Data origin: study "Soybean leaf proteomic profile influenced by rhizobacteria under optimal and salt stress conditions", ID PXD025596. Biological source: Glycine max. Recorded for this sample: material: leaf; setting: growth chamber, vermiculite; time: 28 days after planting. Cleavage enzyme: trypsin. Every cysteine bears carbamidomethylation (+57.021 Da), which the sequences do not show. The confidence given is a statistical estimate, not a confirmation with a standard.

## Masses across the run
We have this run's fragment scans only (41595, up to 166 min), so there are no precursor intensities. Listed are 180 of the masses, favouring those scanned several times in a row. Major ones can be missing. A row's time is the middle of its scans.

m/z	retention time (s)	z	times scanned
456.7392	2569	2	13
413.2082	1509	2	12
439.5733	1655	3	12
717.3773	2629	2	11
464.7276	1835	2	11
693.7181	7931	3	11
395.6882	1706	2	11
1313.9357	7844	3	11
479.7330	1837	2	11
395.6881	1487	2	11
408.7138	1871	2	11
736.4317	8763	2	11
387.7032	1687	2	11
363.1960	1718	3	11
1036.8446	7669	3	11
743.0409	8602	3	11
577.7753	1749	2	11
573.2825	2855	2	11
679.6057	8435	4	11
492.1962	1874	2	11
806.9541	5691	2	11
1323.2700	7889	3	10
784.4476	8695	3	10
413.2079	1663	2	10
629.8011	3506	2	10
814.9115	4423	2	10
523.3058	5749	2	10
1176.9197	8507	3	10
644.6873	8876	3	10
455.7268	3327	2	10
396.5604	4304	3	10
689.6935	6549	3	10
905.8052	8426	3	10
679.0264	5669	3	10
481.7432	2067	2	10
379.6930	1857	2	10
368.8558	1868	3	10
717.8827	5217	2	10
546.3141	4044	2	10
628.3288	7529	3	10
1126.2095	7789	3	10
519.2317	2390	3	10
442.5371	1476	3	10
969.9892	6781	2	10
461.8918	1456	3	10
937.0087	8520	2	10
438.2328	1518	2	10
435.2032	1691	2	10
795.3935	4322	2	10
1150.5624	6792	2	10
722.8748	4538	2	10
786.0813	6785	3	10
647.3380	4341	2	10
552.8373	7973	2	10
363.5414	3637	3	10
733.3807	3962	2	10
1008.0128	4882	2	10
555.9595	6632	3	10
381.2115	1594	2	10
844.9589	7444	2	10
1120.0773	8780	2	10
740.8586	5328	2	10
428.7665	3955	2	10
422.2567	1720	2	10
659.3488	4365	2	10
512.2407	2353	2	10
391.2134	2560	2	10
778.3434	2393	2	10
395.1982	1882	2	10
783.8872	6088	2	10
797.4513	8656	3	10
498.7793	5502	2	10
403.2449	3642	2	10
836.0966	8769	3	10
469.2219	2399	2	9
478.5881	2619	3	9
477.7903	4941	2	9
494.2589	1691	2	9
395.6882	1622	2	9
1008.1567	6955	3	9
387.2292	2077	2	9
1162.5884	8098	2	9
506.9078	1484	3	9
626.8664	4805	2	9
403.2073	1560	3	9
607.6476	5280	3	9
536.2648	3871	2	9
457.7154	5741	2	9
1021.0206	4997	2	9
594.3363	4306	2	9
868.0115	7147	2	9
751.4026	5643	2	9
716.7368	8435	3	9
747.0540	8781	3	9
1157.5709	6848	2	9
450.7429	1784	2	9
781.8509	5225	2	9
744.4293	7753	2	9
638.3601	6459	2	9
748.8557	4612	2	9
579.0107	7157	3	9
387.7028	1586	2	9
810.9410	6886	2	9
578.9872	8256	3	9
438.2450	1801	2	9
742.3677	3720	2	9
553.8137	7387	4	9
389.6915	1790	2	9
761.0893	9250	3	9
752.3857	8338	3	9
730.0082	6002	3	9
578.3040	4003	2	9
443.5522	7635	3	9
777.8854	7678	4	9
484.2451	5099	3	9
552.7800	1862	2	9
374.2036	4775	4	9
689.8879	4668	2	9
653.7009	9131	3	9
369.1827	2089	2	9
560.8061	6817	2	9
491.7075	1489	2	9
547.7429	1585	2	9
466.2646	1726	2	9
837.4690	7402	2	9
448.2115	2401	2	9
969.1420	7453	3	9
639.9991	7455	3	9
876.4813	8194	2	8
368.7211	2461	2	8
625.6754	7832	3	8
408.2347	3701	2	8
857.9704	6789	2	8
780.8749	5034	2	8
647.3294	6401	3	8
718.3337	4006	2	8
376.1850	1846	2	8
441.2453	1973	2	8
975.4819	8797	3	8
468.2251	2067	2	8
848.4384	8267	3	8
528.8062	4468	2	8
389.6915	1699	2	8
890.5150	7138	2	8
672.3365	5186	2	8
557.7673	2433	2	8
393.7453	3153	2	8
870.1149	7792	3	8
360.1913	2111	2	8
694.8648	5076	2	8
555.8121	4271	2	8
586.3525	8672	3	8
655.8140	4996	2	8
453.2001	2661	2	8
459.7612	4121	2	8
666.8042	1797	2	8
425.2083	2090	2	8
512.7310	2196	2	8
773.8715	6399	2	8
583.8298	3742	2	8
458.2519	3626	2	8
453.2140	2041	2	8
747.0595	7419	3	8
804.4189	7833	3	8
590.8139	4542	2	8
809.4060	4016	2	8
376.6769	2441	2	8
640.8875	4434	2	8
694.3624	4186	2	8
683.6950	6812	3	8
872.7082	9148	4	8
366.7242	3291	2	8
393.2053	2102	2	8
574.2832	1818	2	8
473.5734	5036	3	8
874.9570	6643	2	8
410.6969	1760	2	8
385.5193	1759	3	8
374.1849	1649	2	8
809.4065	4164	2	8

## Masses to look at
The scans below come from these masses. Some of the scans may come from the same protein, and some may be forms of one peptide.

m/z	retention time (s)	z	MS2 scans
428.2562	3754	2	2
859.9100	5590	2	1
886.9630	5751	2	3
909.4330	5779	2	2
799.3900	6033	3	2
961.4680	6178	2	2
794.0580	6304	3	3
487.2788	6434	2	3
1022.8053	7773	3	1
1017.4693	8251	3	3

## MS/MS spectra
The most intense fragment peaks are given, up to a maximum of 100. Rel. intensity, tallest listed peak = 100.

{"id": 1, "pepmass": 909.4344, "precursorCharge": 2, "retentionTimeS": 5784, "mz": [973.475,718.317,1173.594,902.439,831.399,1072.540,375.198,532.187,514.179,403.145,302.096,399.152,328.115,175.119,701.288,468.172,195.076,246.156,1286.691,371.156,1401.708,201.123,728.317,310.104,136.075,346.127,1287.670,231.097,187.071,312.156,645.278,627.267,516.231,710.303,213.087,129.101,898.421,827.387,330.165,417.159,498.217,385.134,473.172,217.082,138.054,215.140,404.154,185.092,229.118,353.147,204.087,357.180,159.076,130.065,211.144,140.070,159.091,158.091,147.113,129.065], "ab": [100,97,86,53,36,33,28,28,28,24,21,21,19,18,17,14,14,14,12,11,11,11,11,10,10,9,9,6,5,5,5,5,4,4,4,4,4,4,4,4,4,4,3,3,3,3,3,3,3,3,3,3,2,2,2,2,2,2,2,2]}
Interpreted peaks: 175.119 [y1 +R] | 246.156 [y2 +A] | 375.198 [y3 +E] | 718.317 [y6 +PMD] | 831.399 [y7 +L] | 902.439 [y8 +A] | 973.475 [y9 +A] | 1072.540 [y10 +V] | 1173.594 [y11 +T] | 1286.691 [y12 +I] | 1401.708 [y13 +D] | 231.097 [b2 +ET] | 346.127 [b3 +D] | 417.159 [b4 +A] | 532.187 [b5 +D] | 645.278 [b6 +I] | 158.091 [y1-NH3] | 701.288 [y6-NH3] | 213.087 [b2-H2O] | 328.115 [b3-H2O] | 399.152 [b4-H2O] | 514.179 [b5-H2O] | 627.267 [b6-H2O] | 728.317 [b7-H2O] | 827.387 [b8-H2O] | 898.421 [b9-H2O] | 159.076 [int. DA-CO] | 187.071 [int. DA] | 201.123 [int. TV] | 211.144 [int. LP] | 215.140 [int. IT] | 217.082 [int. TD] | 229.118 [int. DI] | 302.096 [int. DAD] | 312.156 [int. DIT-H2O] | 330.165 [int. DIT] | 403.145 [int. TDAD] | 473.172 [int. PMDE]
Leading candidate: ETDADITVAALPMDEAR - 0.99

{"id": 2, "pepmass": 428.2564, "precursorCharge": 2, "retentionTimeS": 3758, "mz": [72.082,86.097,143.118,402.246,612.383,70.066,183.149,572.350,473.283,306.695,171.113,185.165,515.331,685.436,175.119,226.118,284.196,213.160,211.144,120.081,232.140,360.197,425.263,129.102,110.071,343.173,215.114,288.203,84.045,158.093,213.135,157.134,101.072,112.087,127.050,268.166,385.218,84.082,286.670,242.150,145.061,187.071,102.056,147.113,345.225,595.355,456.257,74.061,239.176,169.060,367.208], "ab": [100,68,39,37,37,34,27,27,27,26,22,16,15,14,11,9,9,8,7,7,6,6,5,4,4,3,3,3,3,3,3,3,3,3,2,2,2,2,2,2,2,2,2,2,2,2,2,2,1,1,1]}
Interpreted peaks: 175.119 [y1 +R] | 232.140 [y2 +G] | 345.225 [y3 +I] | 402.246 [y4 +G] | 515.331 [y5 +I] | 612.383 [y6 +P] | 306.695 [y6^2] | 145.061 [b2 +GS] | 158.093 [y1-NH3] | 215.114 [y2-NH3] | 385.218 [y4-NH3] | 595.355 [y6-NH3] | 127.050 [b2-H2O] | 226.118 [b3-H2O] | 183.149 [int. PI-CO] | 211.144 [int. PI] | 268.166 [int. PIG] | 70.066 [immonium P] | 72.082 [immonium V] | 86.097 [immonium L/I] | 112.087 [immonium R-NH3]
Leading candidate: GSVPIGIGR - 0.99
Probable co-eluting peptide: AVIVLQGR [z=2] - 171.113 [b2] | 284.196 [b3] | 360.197 [y3] | 473.283 [y4] | 572.350 [y5] | 685.436 [y6]

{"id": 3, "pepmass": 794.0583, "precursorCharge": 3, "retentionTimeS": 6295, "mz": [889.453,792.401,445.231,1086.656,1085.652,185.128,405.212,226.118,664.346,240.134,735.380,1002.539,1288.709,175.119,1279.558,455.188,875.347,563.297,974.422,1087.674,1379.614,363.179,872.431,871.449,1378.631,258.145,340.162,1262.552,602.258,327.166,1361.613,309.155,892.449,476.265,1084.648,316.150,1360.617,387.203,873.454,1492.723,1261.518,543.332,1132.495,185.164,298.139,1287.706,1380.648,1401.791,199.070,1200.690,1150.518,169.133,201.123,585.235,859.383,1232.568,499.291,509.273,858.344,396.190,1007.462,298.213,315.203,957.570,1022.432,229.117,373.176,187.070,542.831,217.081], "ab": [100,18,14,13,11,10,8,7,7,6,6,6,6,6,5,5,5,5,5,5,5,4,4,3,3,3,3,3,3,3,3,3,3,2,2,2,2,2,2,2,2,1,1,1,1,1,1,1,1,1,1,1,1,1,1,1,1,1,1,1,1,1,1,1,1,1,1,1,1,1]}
Interpreted peaks: 175.119 [y1 +R] | 363.179 [y3 +GM] | 476.265 [y4 +I] | 563.297 [y5 +S] | 664.346 [y6 +T] | 735.380 [y7 +A] | 792.401 [y8 +G] | 889.453 [y9 +P] | 445.231 [y9^2] | 1002.539 [y10 +I] | 258.145 [b2 +EK] | 405.212 [b3 +F] | 1150.518 [b11] | 1279.558 [b12 +E] | 1378.631 [b13 +V] | 871.449 [y9-H2O] | 872.431 [y9-NH3] | 240.134 [b2-H2O] | 387.203 [b3-H2O] | 1132.495 [b11-H2O] | 1360.617 [b13-H2O] | 199.070 [int. SE-H2O] | 201.123 [int. SI] | 217.081 [int. SE] | 226.118 [int. PGA] | 229.117 [int. EV] | 298.139 [int. SEV-H2O] | 316.150 [int. SEV] | 327.166 [int. PGAT] | 340.162 [int. PGAN] | 455.188 [int. PGAND] | 602.258 [int. PGANDF] | 1361.613 [b13-H2O+i]
Leading candidate: EKFPGANDFGSEVIPGATSIGMR - 0.99

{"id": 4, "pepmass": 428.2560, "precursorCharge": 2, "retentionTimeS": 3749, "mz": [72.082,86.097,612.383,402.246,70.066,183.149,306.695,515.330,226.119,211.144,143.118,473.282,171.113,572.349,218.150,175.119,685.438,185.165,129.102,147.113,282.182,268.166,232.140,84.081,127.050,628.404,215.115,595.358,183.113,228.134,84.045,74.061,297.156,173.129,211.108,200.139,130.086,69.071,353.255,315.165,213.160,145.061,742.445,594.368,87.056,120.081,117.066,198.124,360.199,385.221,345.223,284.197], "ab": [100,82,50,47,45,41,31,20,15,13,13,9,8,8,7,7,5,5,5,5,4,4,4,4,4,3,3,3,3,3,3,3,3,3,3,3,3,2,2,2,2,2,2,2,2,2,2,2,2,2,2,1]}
The same precursor as scan 2 and at about the same time. Recurring here: scan 2's b2, y1, y2, y3, y4, y5, y6 and y6^2.
Interpreted peaks: 175.119 [y1 +R] | 232.140 [y2 +G] | 345.223 [y3 +I] | 402.246 [y4 +G] | 515.330 [y5 +I] | 612.383 [y6 +P] | 306.695 [y6^2] | 145.061 [b2 +GS] | 215.115 [y2-NH3] | 385.221 [y4-NH3] | 595.358 [y6-NH3] | 127.050 [b2-H2O] | 226.119 [b3-H2O] | 117.066 [a2] | 183.149 [int. PI-CO] | 211.144 [int. PI] | 228.134 [int. GIG] | 268.166 [int. PIG] | 70.066 [immonium P] | 72.082 [immonium V] | 86.097 [immonium L/I]
Leading candidate: GSVPIGIGR - 0.99
Probable co-eluting peptide: AVIVLQGR [z=2] - 171.113 [b2] | 284.197 [b3] | 360.199 [y3] | 473.282 [y4] | 572.349 [y5] | 685.438 [y6]

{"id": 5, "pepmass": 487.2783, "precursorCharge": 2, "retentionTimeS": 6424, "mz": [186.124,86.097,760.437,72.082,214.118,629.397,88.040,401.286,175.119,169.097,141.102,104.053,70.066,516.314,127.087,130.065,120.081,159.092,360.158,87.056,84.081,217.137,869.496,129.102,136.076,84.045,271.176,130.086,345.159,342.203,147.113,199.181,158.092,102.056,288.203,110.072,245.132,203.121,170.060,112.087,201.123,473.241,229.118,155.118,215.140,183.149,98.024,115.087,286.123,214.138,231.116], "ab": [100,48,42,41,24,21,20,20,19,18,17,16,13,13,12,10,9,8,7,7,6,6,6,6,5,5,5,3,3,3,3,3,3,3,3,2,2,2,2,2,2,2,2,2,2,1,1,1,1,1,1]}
Interpreted peaks: 175.119 [y1 +R] | 288.203 [y2 +L] | 401.286 [y3 +L] | 516.314 [y4 +D] | 629.397 [y5 +L] | 760.437 [y6 +M] | 214.118 [b2 +NV] | 345.159 [b3 +M] | 158.092 [y1-NH3] | 271.176 [y2-NH3] | 87.056 [a1] | 186.124 [a2] | 201.123 [int. LD-CO] | 203.121 [int. VM-CO] | 217.137 [int. ML-CO] | 229.118 [int. LD] | 231.116 [int. VM] | 245.132 [int. ML] | 342.203 [int. LDL] | 360.158 [int. MLD] | 473.241 [int. MLDL] | 72.082 [immonium V] | 86.097 [immonium L/I] | 88.040 [immonium D] | 104.053 [immonium M] | 112.087 [immonium R-NH3]
Leading candidate: NVMLDLLR - 0.99

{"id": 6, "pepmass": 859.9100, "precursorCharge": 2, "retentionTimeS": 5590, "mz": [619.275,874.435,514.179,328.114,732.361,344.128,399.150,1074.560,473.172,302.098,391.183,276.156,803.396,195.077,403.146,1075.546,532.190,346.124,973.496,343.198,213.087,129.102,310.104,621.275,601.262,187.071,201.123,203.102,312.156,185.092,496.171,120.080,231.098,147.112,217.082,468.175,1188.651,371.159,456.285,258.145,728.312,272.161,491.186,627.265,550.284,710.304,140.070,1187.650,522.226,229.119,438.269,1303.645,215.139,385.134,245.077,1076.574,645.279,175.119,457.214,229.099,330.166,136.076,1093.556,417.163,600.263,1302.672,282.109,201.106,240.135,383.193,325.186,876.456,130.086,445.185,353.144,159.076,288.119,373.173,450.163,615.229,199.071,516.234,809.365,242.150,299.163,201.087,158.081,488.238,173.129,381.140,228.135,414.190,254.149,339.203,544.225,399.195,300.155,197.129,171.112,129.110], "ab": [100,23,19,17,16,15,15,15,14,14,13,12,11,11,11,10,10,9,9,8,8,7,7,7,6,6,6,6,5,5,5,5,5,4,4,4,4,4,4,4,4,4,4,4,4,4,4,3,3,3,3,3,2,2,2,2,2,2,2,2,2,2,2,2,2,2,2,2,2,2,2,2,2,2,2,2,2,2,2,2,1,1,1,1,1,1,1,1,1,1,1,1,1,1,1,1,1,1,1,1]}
Interpreted peaks: 147.112 [y1 +K] | 276.156 [y2 +E] | 391.183 [y3 +D] | 522.226 [y4 +M] | 619.275 [y5 +P] | 732.361 [y6 +L] | 803.396 [y7 +A] | 874.435 [y8 +A] | 973.496 [y9 +V] | 1074.560 [y10 +T] | 1187.650 [y11 +I] | 1302.672 [y12 +D] | 231.098 [b2 +ET] | 346.124 [b3 +D] | 417.163 [b4 +A] | 532.190 [b5 +D] | 645.279 [b6 +I] | 129.102 [y1-H2O] | 130.086 [y1-NH3] | 258.145 [y2-H2O] | 373.173 [y3-H2O] | 601.262 [y5-H2O] | 213.087 [b2-H2O] | 328.114 [b3-H2O] | 399.150 [b4-H2O] | 514.179 [b5-H2O] | 627.265 [b6-H2O] | 728.312 [b7-H2O] | 203.102 [a2] | 159.076 [int. DA-CO] | 171.112 [int. VA] | 173.129 [int. TV-CO] | 187.071 [int. DA] | 197.129 [int. IT-H2O] | 199.071 [int. TD-H2O] | 201.106 [int. PM-CO] | 201.123 [int. TV] | 215.139 [int. IT] | 217.082 [int. TD] | 229.099 [int. PM] | 229.119 [int. DI] | 242.150 [int. VAA] | 245.077 [int. DE] | 254.149 [int. TVA-H2O] | 272.161 [int. TVA] | 288.119 [int. TDA] | 300.155 [int. ADI] | 302.098 [int. DAD] | 312.156 [int. DIT-H2O] | 330.166 [int. DIT] | 343.198 [int. TVAA] | 344.128 [int. PMD] | 403.146 [int. TDAD] | 457.214 [int. LPMD] | 473.172 [int. PMDE] | 1188.651 [y11+i]
Leading candidate: ETDADITVAALPMDEK - 0.99

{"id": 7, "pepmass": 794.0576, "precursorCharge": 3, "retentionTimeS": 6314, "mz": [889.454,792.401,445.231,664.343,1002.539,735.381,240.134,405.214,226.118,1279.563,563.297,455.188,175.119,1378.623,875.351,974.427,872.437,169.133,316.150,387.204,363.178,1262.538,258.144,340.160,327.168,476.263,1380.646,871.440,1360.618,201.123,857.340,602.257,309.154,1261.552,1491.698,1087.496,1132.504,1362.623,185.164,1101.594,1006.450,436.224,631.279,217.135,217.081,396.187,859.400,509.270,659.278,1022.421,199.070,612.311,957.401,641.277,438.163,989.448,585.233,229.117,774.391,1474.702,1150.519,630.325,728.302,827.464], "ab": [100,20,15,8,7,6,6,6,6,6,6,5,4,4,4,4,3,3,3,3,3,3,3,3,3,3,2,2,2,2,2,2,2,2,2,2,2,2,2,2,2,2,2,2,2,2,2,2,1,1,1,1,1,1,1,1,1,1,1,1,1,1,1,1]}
The same precursor as scan 3 and at about the same time. The peaks in common include that scan's y4, y5, y6, y7, y8, y9, y9^2 and y10.
Interpreted peaks: 175.119 [y1 +R] | 363.178 [y3 +GM] | 476.263 [y4 +I] | 563.297 [y5 +S] | 664.343 [y6 +T] | 735.381 [y7 +A] | 792.401 [y8 +G] | 889.454 [y9 +P] | 445.231 [y9^2] | 1002.539 [y10 +I] | 258.144 [b2 +EK] | 405.214 [b3 +F] | 630.325 [b6 +PGA] | 859.400 [b8 +ND] | 1006.450 [b9 +F] | 1150.519 [b11 +GS] | 1279.563 [b12 +E] | 1378.623 [b13 +V] | 1491.698 [b14 +I] | 774.391 [y8-H2O] | 871.440 [y9-H2O] | 872.437 [y9-NH3] | 436.224 [y9-H2O^2] | 240.134 [b2-H2O] | 387.204 [b3-H2O] | 612.311 [b6-H2O] | 1132.504 [b11-H2O] | 1261.552 [b12-H2O] | 1262.538 [b12-NH3] | 631.279 [b12-H2O^2] | 1360.618 [b13-H2O] | 199.070 [int. SE-H2O] | 201.123 [int. SI] | 217.081 [int. SE] | 226.118 [int. PGA] | 229.117 [int. EV] | 316.150 [int. SEV] | 327.168 [int. PGAT] | 340.160 [int. PGAN] | 455.188 [int. PGAND] | 602.257 [int. PGANDF]
Leading candidate: EKFPGANDFGSEVIPGATSIGMR - 0.99

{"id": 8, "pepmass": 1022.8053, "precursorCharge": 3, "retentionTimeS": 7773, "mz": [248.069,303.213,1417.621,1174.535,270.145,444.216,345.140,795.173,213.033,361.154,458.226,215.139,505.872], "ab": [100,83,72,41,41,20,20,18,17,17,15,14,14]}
Interpreted peaks: 303.213 [y2 +KR] | 1174.535 [y9] | 1417.621 [y12 +GAD] | 248.069 [b2 +SC] | 361.154 [b3 +I] | 215.139 [int. TL] | 345.140 [int. SEGA]
Leading candidate: SCISEGAIIEDTLLM(+15.99)GADYYETEADKR - 0.60

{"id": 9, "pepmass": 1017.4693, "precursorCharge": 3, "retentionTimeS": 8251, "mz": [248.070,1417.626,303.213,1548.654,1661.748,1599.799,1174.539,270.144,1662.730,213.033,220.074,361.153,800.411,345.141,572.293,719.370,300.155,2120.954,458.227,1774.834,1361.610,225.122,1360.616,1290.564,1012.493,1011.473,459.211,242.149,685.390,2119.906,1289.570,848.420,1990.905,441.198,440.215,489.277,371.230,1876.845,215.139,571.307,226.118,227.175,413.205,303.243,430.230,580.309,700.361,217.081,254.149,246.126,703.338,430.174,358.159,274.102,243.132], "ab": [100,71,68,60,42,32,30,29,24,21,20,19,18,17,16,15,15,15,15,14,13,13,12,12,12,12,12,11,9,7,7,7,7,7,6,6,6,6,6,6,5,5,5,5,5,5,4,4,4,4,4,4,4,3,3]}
Interpreted peaks: 303.213 [y2 +KR] | 489.277 [y4 +AD] | 719.370 [y6 +TE] | 848.420 [y7 +E] | 1011.473 [y8 +Y] | 1174.539 [y9 +Y] | 1289.570 [y10 +D] | 1360.616 [y11 +A] | 1417.626 [y12 +G] | 1548.654 [y13 +M] | 1661.748 [y14 +L] | 1774.834 [y15 +L] | 1990.905 [y17 +DT] | 248.070 [b2 +SC] | 361.153 [b3 +I] | 1876.845 [b18] | 430.174 [b4-H2O] | 220.074 [a2] | 215.139 [int. TL] | 217.081 [int. SE] | 225.122 [int. IE-H2O] | 227.175 [int. II] | 242.149 [int. GAI] | 243.132 [int. IE] | 274.102 [int. SEG] | 345.141 [int. SEGA] | 358.159 [int. IED] | 459.211 [int. IEDT] | 1361.610 [y11+i]
Leading candidate: SCISEGAIIEDTLLMGADYYETEADKR - 0.99

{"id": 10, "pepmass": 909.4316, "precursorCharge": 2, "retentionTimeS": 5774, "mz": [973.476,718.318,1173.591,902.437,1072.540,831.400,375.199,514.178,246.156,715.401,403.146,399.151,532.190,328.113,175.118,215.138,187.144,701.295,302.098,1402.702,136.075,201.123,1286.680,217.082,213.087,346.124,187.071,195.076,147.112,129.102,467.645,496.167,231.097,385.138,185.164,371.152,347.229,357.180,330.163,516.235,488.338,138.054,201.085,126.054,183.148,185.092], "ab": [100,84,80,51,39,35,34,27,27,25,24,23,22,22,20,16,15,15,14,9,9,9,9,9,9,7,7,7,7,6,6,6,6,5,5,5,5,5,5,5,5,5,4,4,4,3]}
The same precursor as scan 1 and at about the same time. Shared peaks include that scan's y3, y6, y7, y8, y9, y10, y11 and y12.
Interpreted peaks: 175.118 [y1 +R] | 246.156 [y2 +A] | 375.199 [y3 +E] | 718.318 [y6 +PMD] | 831.400 [y7 +L] | 902.437 [y8 +A] | 973.476 [y9 +A] | 1072.540 [y10 +V] | 1173.591 [y11 +T] | 1286.680 [y12 +I] | 231.097 [b2 +ET] | 346.124 [b3 +D] | 532.190 [b5 +AD] | 701.295 [y6-NH3] | 213.087 [b2-H2O] | 328.113 [b3-H2O] | 399.151 [b4-H2O] | 514.178 [b5-H2O] | 187.071 [int. DA] | 187.144 [int. IT-CO] | 201.085 [int. EA] | 201.123 [int. TV] | 215.138 [int. IT] | 217.082 [int. TD] | 302.098 [int. DAD] | 330.163 [int. DIT] | 403.146 [int. TDAD]
Leading candidate: ETDADITVAALPMDEAR - 0.99

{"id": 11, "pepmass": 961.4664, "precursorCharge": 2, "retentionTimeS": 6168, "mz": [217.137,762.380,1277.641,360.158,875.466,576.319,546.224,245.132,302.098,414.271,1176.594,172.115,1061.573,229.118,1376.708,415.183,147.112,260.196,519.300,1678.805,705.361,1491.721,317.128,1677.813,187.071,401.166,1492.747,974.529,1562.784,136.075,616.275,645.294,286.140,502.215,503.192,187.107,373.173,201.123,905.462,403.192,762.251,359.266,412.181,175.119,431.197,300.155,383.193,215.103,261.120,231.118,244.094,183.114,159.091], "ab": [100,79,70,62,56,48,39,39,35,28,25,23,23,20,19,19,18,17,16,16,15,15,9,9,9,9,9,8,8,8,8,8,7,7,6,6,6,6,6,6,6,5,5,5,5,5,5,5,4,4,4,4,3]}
Interpreted peaks: 147.112 [y1 +K] | 260.196 [y2 +I] | 359.266 [y3 +V] | 519.300 [y4 +C] | 576.319 [y5 +G] | 705.361 [y6 +E] | 762.380 [y7 +G] | 875.466 [y8 +I] | 974.529 [y9 +V] | 1061.573 [y10 +S] | 1176.594 [y11 +D] | 1277.641 [y12 +T] | 1376.708 [y13 +V] | 1491.721 [y14 +D] | 1562.784 [y15 +A] | 1677.813 [y16 +D] | 245.132 [b2 +ML] | 360.158 [b3 +D] | 431.197 [b4 +A] | 546.224 [b5 +D] | 645.294 [b6 +V] | 217.137 [a2] | 183.114 [int. VT-H2O] | 187.071 [int. DA] | 187.107 [int. SV] | 201.123 [int. VT] | 215.103 [int. DV] | 229.118 [int. LD] | 244.094 [int. GEG] | 286.140 [int. ADV] | 300.155 [int. LDA] | 302.098 [int. DAD] | 317.128 [int. GCV] | 401.166 [int. DADV] | 415.183 [int. LDAD] | 1678.805 [y16+i]
Leading candidate: MLDADVTDSVIGEGCVIK - 0.99

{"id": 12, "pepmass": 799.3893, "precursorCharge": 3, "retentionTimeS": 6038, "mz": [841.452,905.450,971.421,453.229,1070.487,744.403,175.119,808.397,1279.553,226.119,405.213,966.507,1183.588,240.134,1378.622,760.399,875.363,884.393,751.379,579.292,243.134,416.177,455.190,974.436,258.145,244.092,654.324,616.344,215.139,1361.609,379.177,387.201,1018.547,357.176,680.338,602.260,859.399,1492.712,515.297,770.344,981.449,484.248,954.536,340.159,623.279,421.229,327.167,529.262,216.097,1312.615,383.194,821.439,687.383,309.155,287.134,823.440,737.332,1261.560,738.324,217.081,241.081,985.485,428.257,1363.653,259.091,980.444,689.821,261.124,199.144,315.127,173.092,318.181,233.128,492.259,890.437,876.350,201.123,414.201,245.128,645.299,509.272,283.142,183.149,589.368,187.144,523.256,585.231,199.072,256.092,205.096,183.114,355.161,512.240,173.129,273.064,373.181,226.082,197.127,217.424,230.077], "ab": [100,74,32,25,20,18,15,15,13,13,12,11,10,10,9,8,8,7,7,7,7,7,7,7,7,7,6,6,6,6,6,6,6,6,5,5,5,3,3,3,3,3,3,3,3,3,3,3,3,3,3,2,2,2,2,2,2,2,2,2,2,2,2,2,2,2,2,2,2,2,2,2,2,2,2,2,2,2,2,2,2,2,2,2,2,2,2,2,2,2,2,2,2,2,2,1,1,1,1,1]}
Relative to scan 3, this peptide measures about 15.99 Da heavier. Shared peaks include that scan's b2, b3, b12, b13 and y1. Shifted by that mass: that scan's y3 to 379.177, y4 to 492.259, y5 to 579.292, y6 to 680.338, y7 to 751.379.
Interpreted peaks: 175.119 [y1 +R] | 379.177 [y3 +GM(+15.99)] | 492.259 [y4 +I] | 579.292 [y5 +S] | 680.338 [y6 +T] | 751.379 [y7 +A] | 808.397 [y8 +G] | 905.450 [y9 +P] | 453.229 [y9^2] | 258.145 [b2 +EK] | 405.213 [b3 +F] | 859.399 [b8] | 1279.553 [b12] | 1378.622 [b13 +V] | 689.821 [b13^2] | 515.297 [y5-CH4SO] | 616.344 [y6-CH4SO] | 744.403 [y8-CH4SO] | 841.452 [y9-CH4SO] | 421.229 [y9-CH4SO^2] | 954.536 [y10-CH4SO] | 240.134 [b2-H2O] | 387.201 [b3-H2O] | 1361.609 [b13-NH3] | 226.119 [int. PGA] | 327.167 [int. PGAT] | 340.159 [int. PGAN] | 414.201 [int. PGATS] | 455.190 [int. PGAND] | 602.260 [int. PGANDF]
Leading candidate: EKFPGANDFGSEVIPGATSIGM(+15.99)R - 0.99
Probable co-eluting peptide: TANELVSNFGEFDR [z=2] - 173.092 [b2] | 287.134 [b3] | 416.177 [b4] | 529.262 [b5] | 623.279 [y5] | 770.344 [y6] | 884.393 [y7] | 971.421 [y8] | 1070.487 [y9] | 1312.615 [y11]

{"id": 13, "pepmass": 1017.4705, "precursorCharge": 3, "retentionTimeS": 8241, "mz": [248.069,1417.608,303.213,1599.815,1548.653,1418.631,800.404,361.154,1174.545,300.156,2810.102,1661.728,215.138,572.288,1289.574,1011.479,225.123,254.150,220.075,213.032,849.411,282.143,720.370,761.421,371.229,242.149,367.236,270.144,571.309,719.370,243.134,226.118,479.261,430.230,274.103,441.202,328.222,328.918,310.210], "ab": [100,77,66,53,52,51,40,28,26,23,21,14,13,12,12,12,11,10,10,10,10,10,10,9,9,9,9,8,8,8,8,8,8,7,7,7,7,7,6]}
Same precursor as scan 9 and at about the same time. Shared peaks include that scan's y2, y6, y8, y9, y10, y12, y13 and y14.
Interpreted peaks: 303.213 [y2 +KR] | 719.370 [y6] | 1011.479 [y8 +YE] | 1174.545 [y9 +Y] | 1289.574 [y10 +D] | 1417.608 [y12 +GA] | 1548.653 [y13 +M] | 1661.728 [y14 +L] | 248.069 [b2 +SC] | 361.154 [b3 +I] | 220.075 [a2] | 215.138 [int. TL] | 225.123 [int. IE-H2O] | 242.149 [int. GAI] | 243.134 [int. IE] | 274.103 [int. SEG] | 310.210 [int. TLL-H2O] | 328.222 [int. TLL]
Leading candidate: SCISEGAIIEDTLLMGADYYETEADKR - 0.90

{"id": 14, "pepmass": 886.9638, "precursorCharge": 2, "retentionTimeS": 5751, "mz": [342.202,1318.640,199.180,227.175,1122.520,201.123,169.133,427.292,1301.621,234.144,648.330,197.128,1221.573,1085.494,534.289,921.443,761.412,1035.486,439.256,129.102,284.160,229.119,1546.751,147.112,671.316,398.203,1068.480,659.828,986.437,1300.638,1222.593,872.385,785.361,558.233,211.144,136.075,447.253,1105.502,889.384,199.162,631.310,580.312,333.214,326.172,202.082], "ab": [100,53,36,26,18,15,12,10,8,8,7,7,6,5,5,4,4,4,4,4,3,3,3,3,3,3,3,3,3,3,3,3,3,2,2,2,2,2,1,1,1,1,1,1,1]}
Interpreted peaks: 147.112 [y1 +K] | 234.144 [y2 +S] | 333.214 [y3 +V] | 447.253 [y4 +N] | 534.289 [y5 +S] | 648.330 [y6 +N] | 761.412 [y7 +L] | 921.443 [y8 +C] | 1035.486 [y9 +N] | 1122.520 [y10 +S] | 1318.640 [y12 +PV] | 659.828 [y12^2] | 1546.751 [y14 +DI] | 227.175 [b2 +LI] | 342.202 [b3 +D] | 129.102 [y1-H2O] | 1105.502 [y10-NH3] | 1300.638 [y12-H2O] | 1301.621 [y12-NH3] | 199.180 [a2] | 169.133 [int. PV-CO] | 197.128 [int. PV] | 201.123 [int. ID-CO] | 202.082 [int. SN] | 211.144 [int. IP] | 229.119 [int. ID] | 284.160 [int. PVS] | 326.172 [int. DIP] | 398.203 [int. PVSN] | 439.256 [int. IDIP] | 558.233 [int. PVSNC] | 671.316 [int. PVSNCL]
Leading candidate: LIDIPVSNCLNSNVSK - 0.99

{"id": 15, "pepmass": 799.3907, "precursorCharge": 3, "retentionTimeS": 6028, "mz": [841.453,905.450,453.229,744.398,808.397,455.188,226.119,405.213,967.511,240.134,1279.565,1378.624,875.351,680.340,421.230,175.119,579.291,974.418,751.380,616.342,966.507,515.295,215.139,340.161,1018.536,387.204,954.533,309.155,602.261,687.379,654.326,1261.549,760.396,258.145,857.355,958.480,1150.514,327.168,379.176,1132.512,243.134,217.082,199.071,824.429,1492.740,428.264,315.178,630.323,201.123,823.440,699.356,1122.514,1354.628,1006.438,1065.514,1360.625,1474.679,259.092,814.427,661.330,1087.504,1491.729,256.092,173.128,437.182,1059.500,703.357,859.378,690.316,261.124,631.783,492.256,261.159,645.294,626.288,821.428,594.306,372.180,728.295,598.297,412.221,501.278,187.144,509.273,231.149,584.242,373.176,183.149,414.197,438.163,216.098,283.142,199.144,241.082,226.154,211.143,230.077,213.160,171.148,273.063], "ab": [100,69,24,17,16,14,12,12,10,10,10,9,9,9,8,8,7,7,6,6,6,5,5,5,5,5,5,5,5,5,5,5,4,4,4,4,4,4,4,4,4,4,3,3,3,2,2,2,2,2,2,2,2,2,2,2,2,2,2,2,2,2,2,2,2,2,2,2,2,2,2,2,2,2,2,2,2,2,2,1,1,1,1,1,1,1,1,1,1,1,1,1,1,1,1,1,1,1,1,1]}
The same precursor as scan 12 and at about the same time. The peaks in common include scan 12's y3, y4, y5, y6, y7, y8, y9 and y9^2.
Interpreted peaks: 175.119 [y1 +R] | 379.176 [y3 +GM(+15.99)] | 492.256 [y4 +I] | 579.291 [y5 +S] | 680.340 [y6 +T] | 751.380 [y7 +A] | 808.397 [y8 +G] | 905.450 [y9 +P] | 453.229 [y9^2] | 1018.536 [y10 +I] | 258.145 [b2 +EK] | 405.213 [b3 +F] | 630.323 [b6 +PGA] | 1150.514 [b11] | 1279.565 [b12 +E] | 1378.624 [b13 +V] | 315.178 [y3-CH4SO] | 428.264 [y4-CH4SO] | 515.295 [y5-CH4SO] | 616.342 [y6-CH4SO] | 687.379 [y7-CH4SO] | 744.398 [y8-CH4SO] | 841.453 [y9-CH4SO] | 421.230 [y9-CH4SO^2] | 954.533 [y10-CH4SO] | 240.134 [b2-H2O] | 387.204 [b3-H2O] | 1132.512 [b11-H2O] | 1261.549 [b12-H2O] | 1360.625 [b13-H2O] | 1474.679 [b14-NH3] | 1122.514 [a11] | 173.128 [int. SI-CO] | 183.149 [int. IP-CO] | 199.071 [int. SE-H2O] | 201.123 [int. SI] | 211.143 [int. IP] | 213.160 [int. VI] | 217.082 [int. SE] | 226.119 [int. PGA] | 230.077 [int. ND] | 327.168 [int. PGAT] | 340.161 [int. PGAN] | 414.197 [int. PGATS] | 455.188 [int. PGAND]
Leading candidate: EKFPGANDFGSEVIPGATSIGM(+15.99)R - 0.99

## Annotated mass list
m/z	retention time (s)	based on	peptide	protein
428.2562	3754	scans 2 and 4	GSVPIGIGR	Glucose-1-phosphate adenylyltransferase (I1JJP2)
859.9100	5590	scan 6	ETDADITVAALPMDEK	Glucose-1-phosphate adenylyltransferase (I1JJP2)
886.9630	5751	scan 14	LIDIPVSNCLNSNVSK	Glucose-1-phosphate adenylyltransferase (I1JJP2)
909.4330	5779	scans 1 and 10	ETDADITVAALPMDEAR	a variant or close relative of Glucose-1-phosphate adenylyltransferase (I1JJP2)
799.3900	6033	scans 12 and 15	EKFPGANDFGSEVIPGATSIGM(+15.99)R	Glucose-1-phosphate adenylyltransferase (I1JJP2)
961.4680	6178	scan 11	MLDADVTDSVIGEGCVIK	Glucose-1-phosphate adenylyltransferase (I1JJP2)
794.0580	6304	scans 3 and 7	EKFPGANDFGSEVIPGATSIGMR	Glucose-1-phosphate adenylyltransferase (I1JJP2)
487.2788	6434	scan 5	NVMLDLLR	Glucose-1-phosphate adenylyltransferase (I1JJP2)
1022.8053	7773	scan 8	SCISEGAIIEDTLLM(+15.99)GADYYETEADKR (uncertain)	Glucose-1-phosphate adenylyltransferase (I1JJP2), if the peptide is right
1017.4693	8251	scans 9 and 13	SCISEGAIIEDTLLMGADYYETEADKR	Glucose-1-phosphate adenylyltransferase (I1JJP2)

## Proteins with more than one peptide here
- Scans 1, 2, 3, 4, 5, 6, 7, 9, 10, 11, 12, 13, 14 and 15: 8 peptides of Glucose-1-phosphate adenylyltransferase (LOC100790187, I1JJP2) or of its close relatives. Scan 8 may belong here too.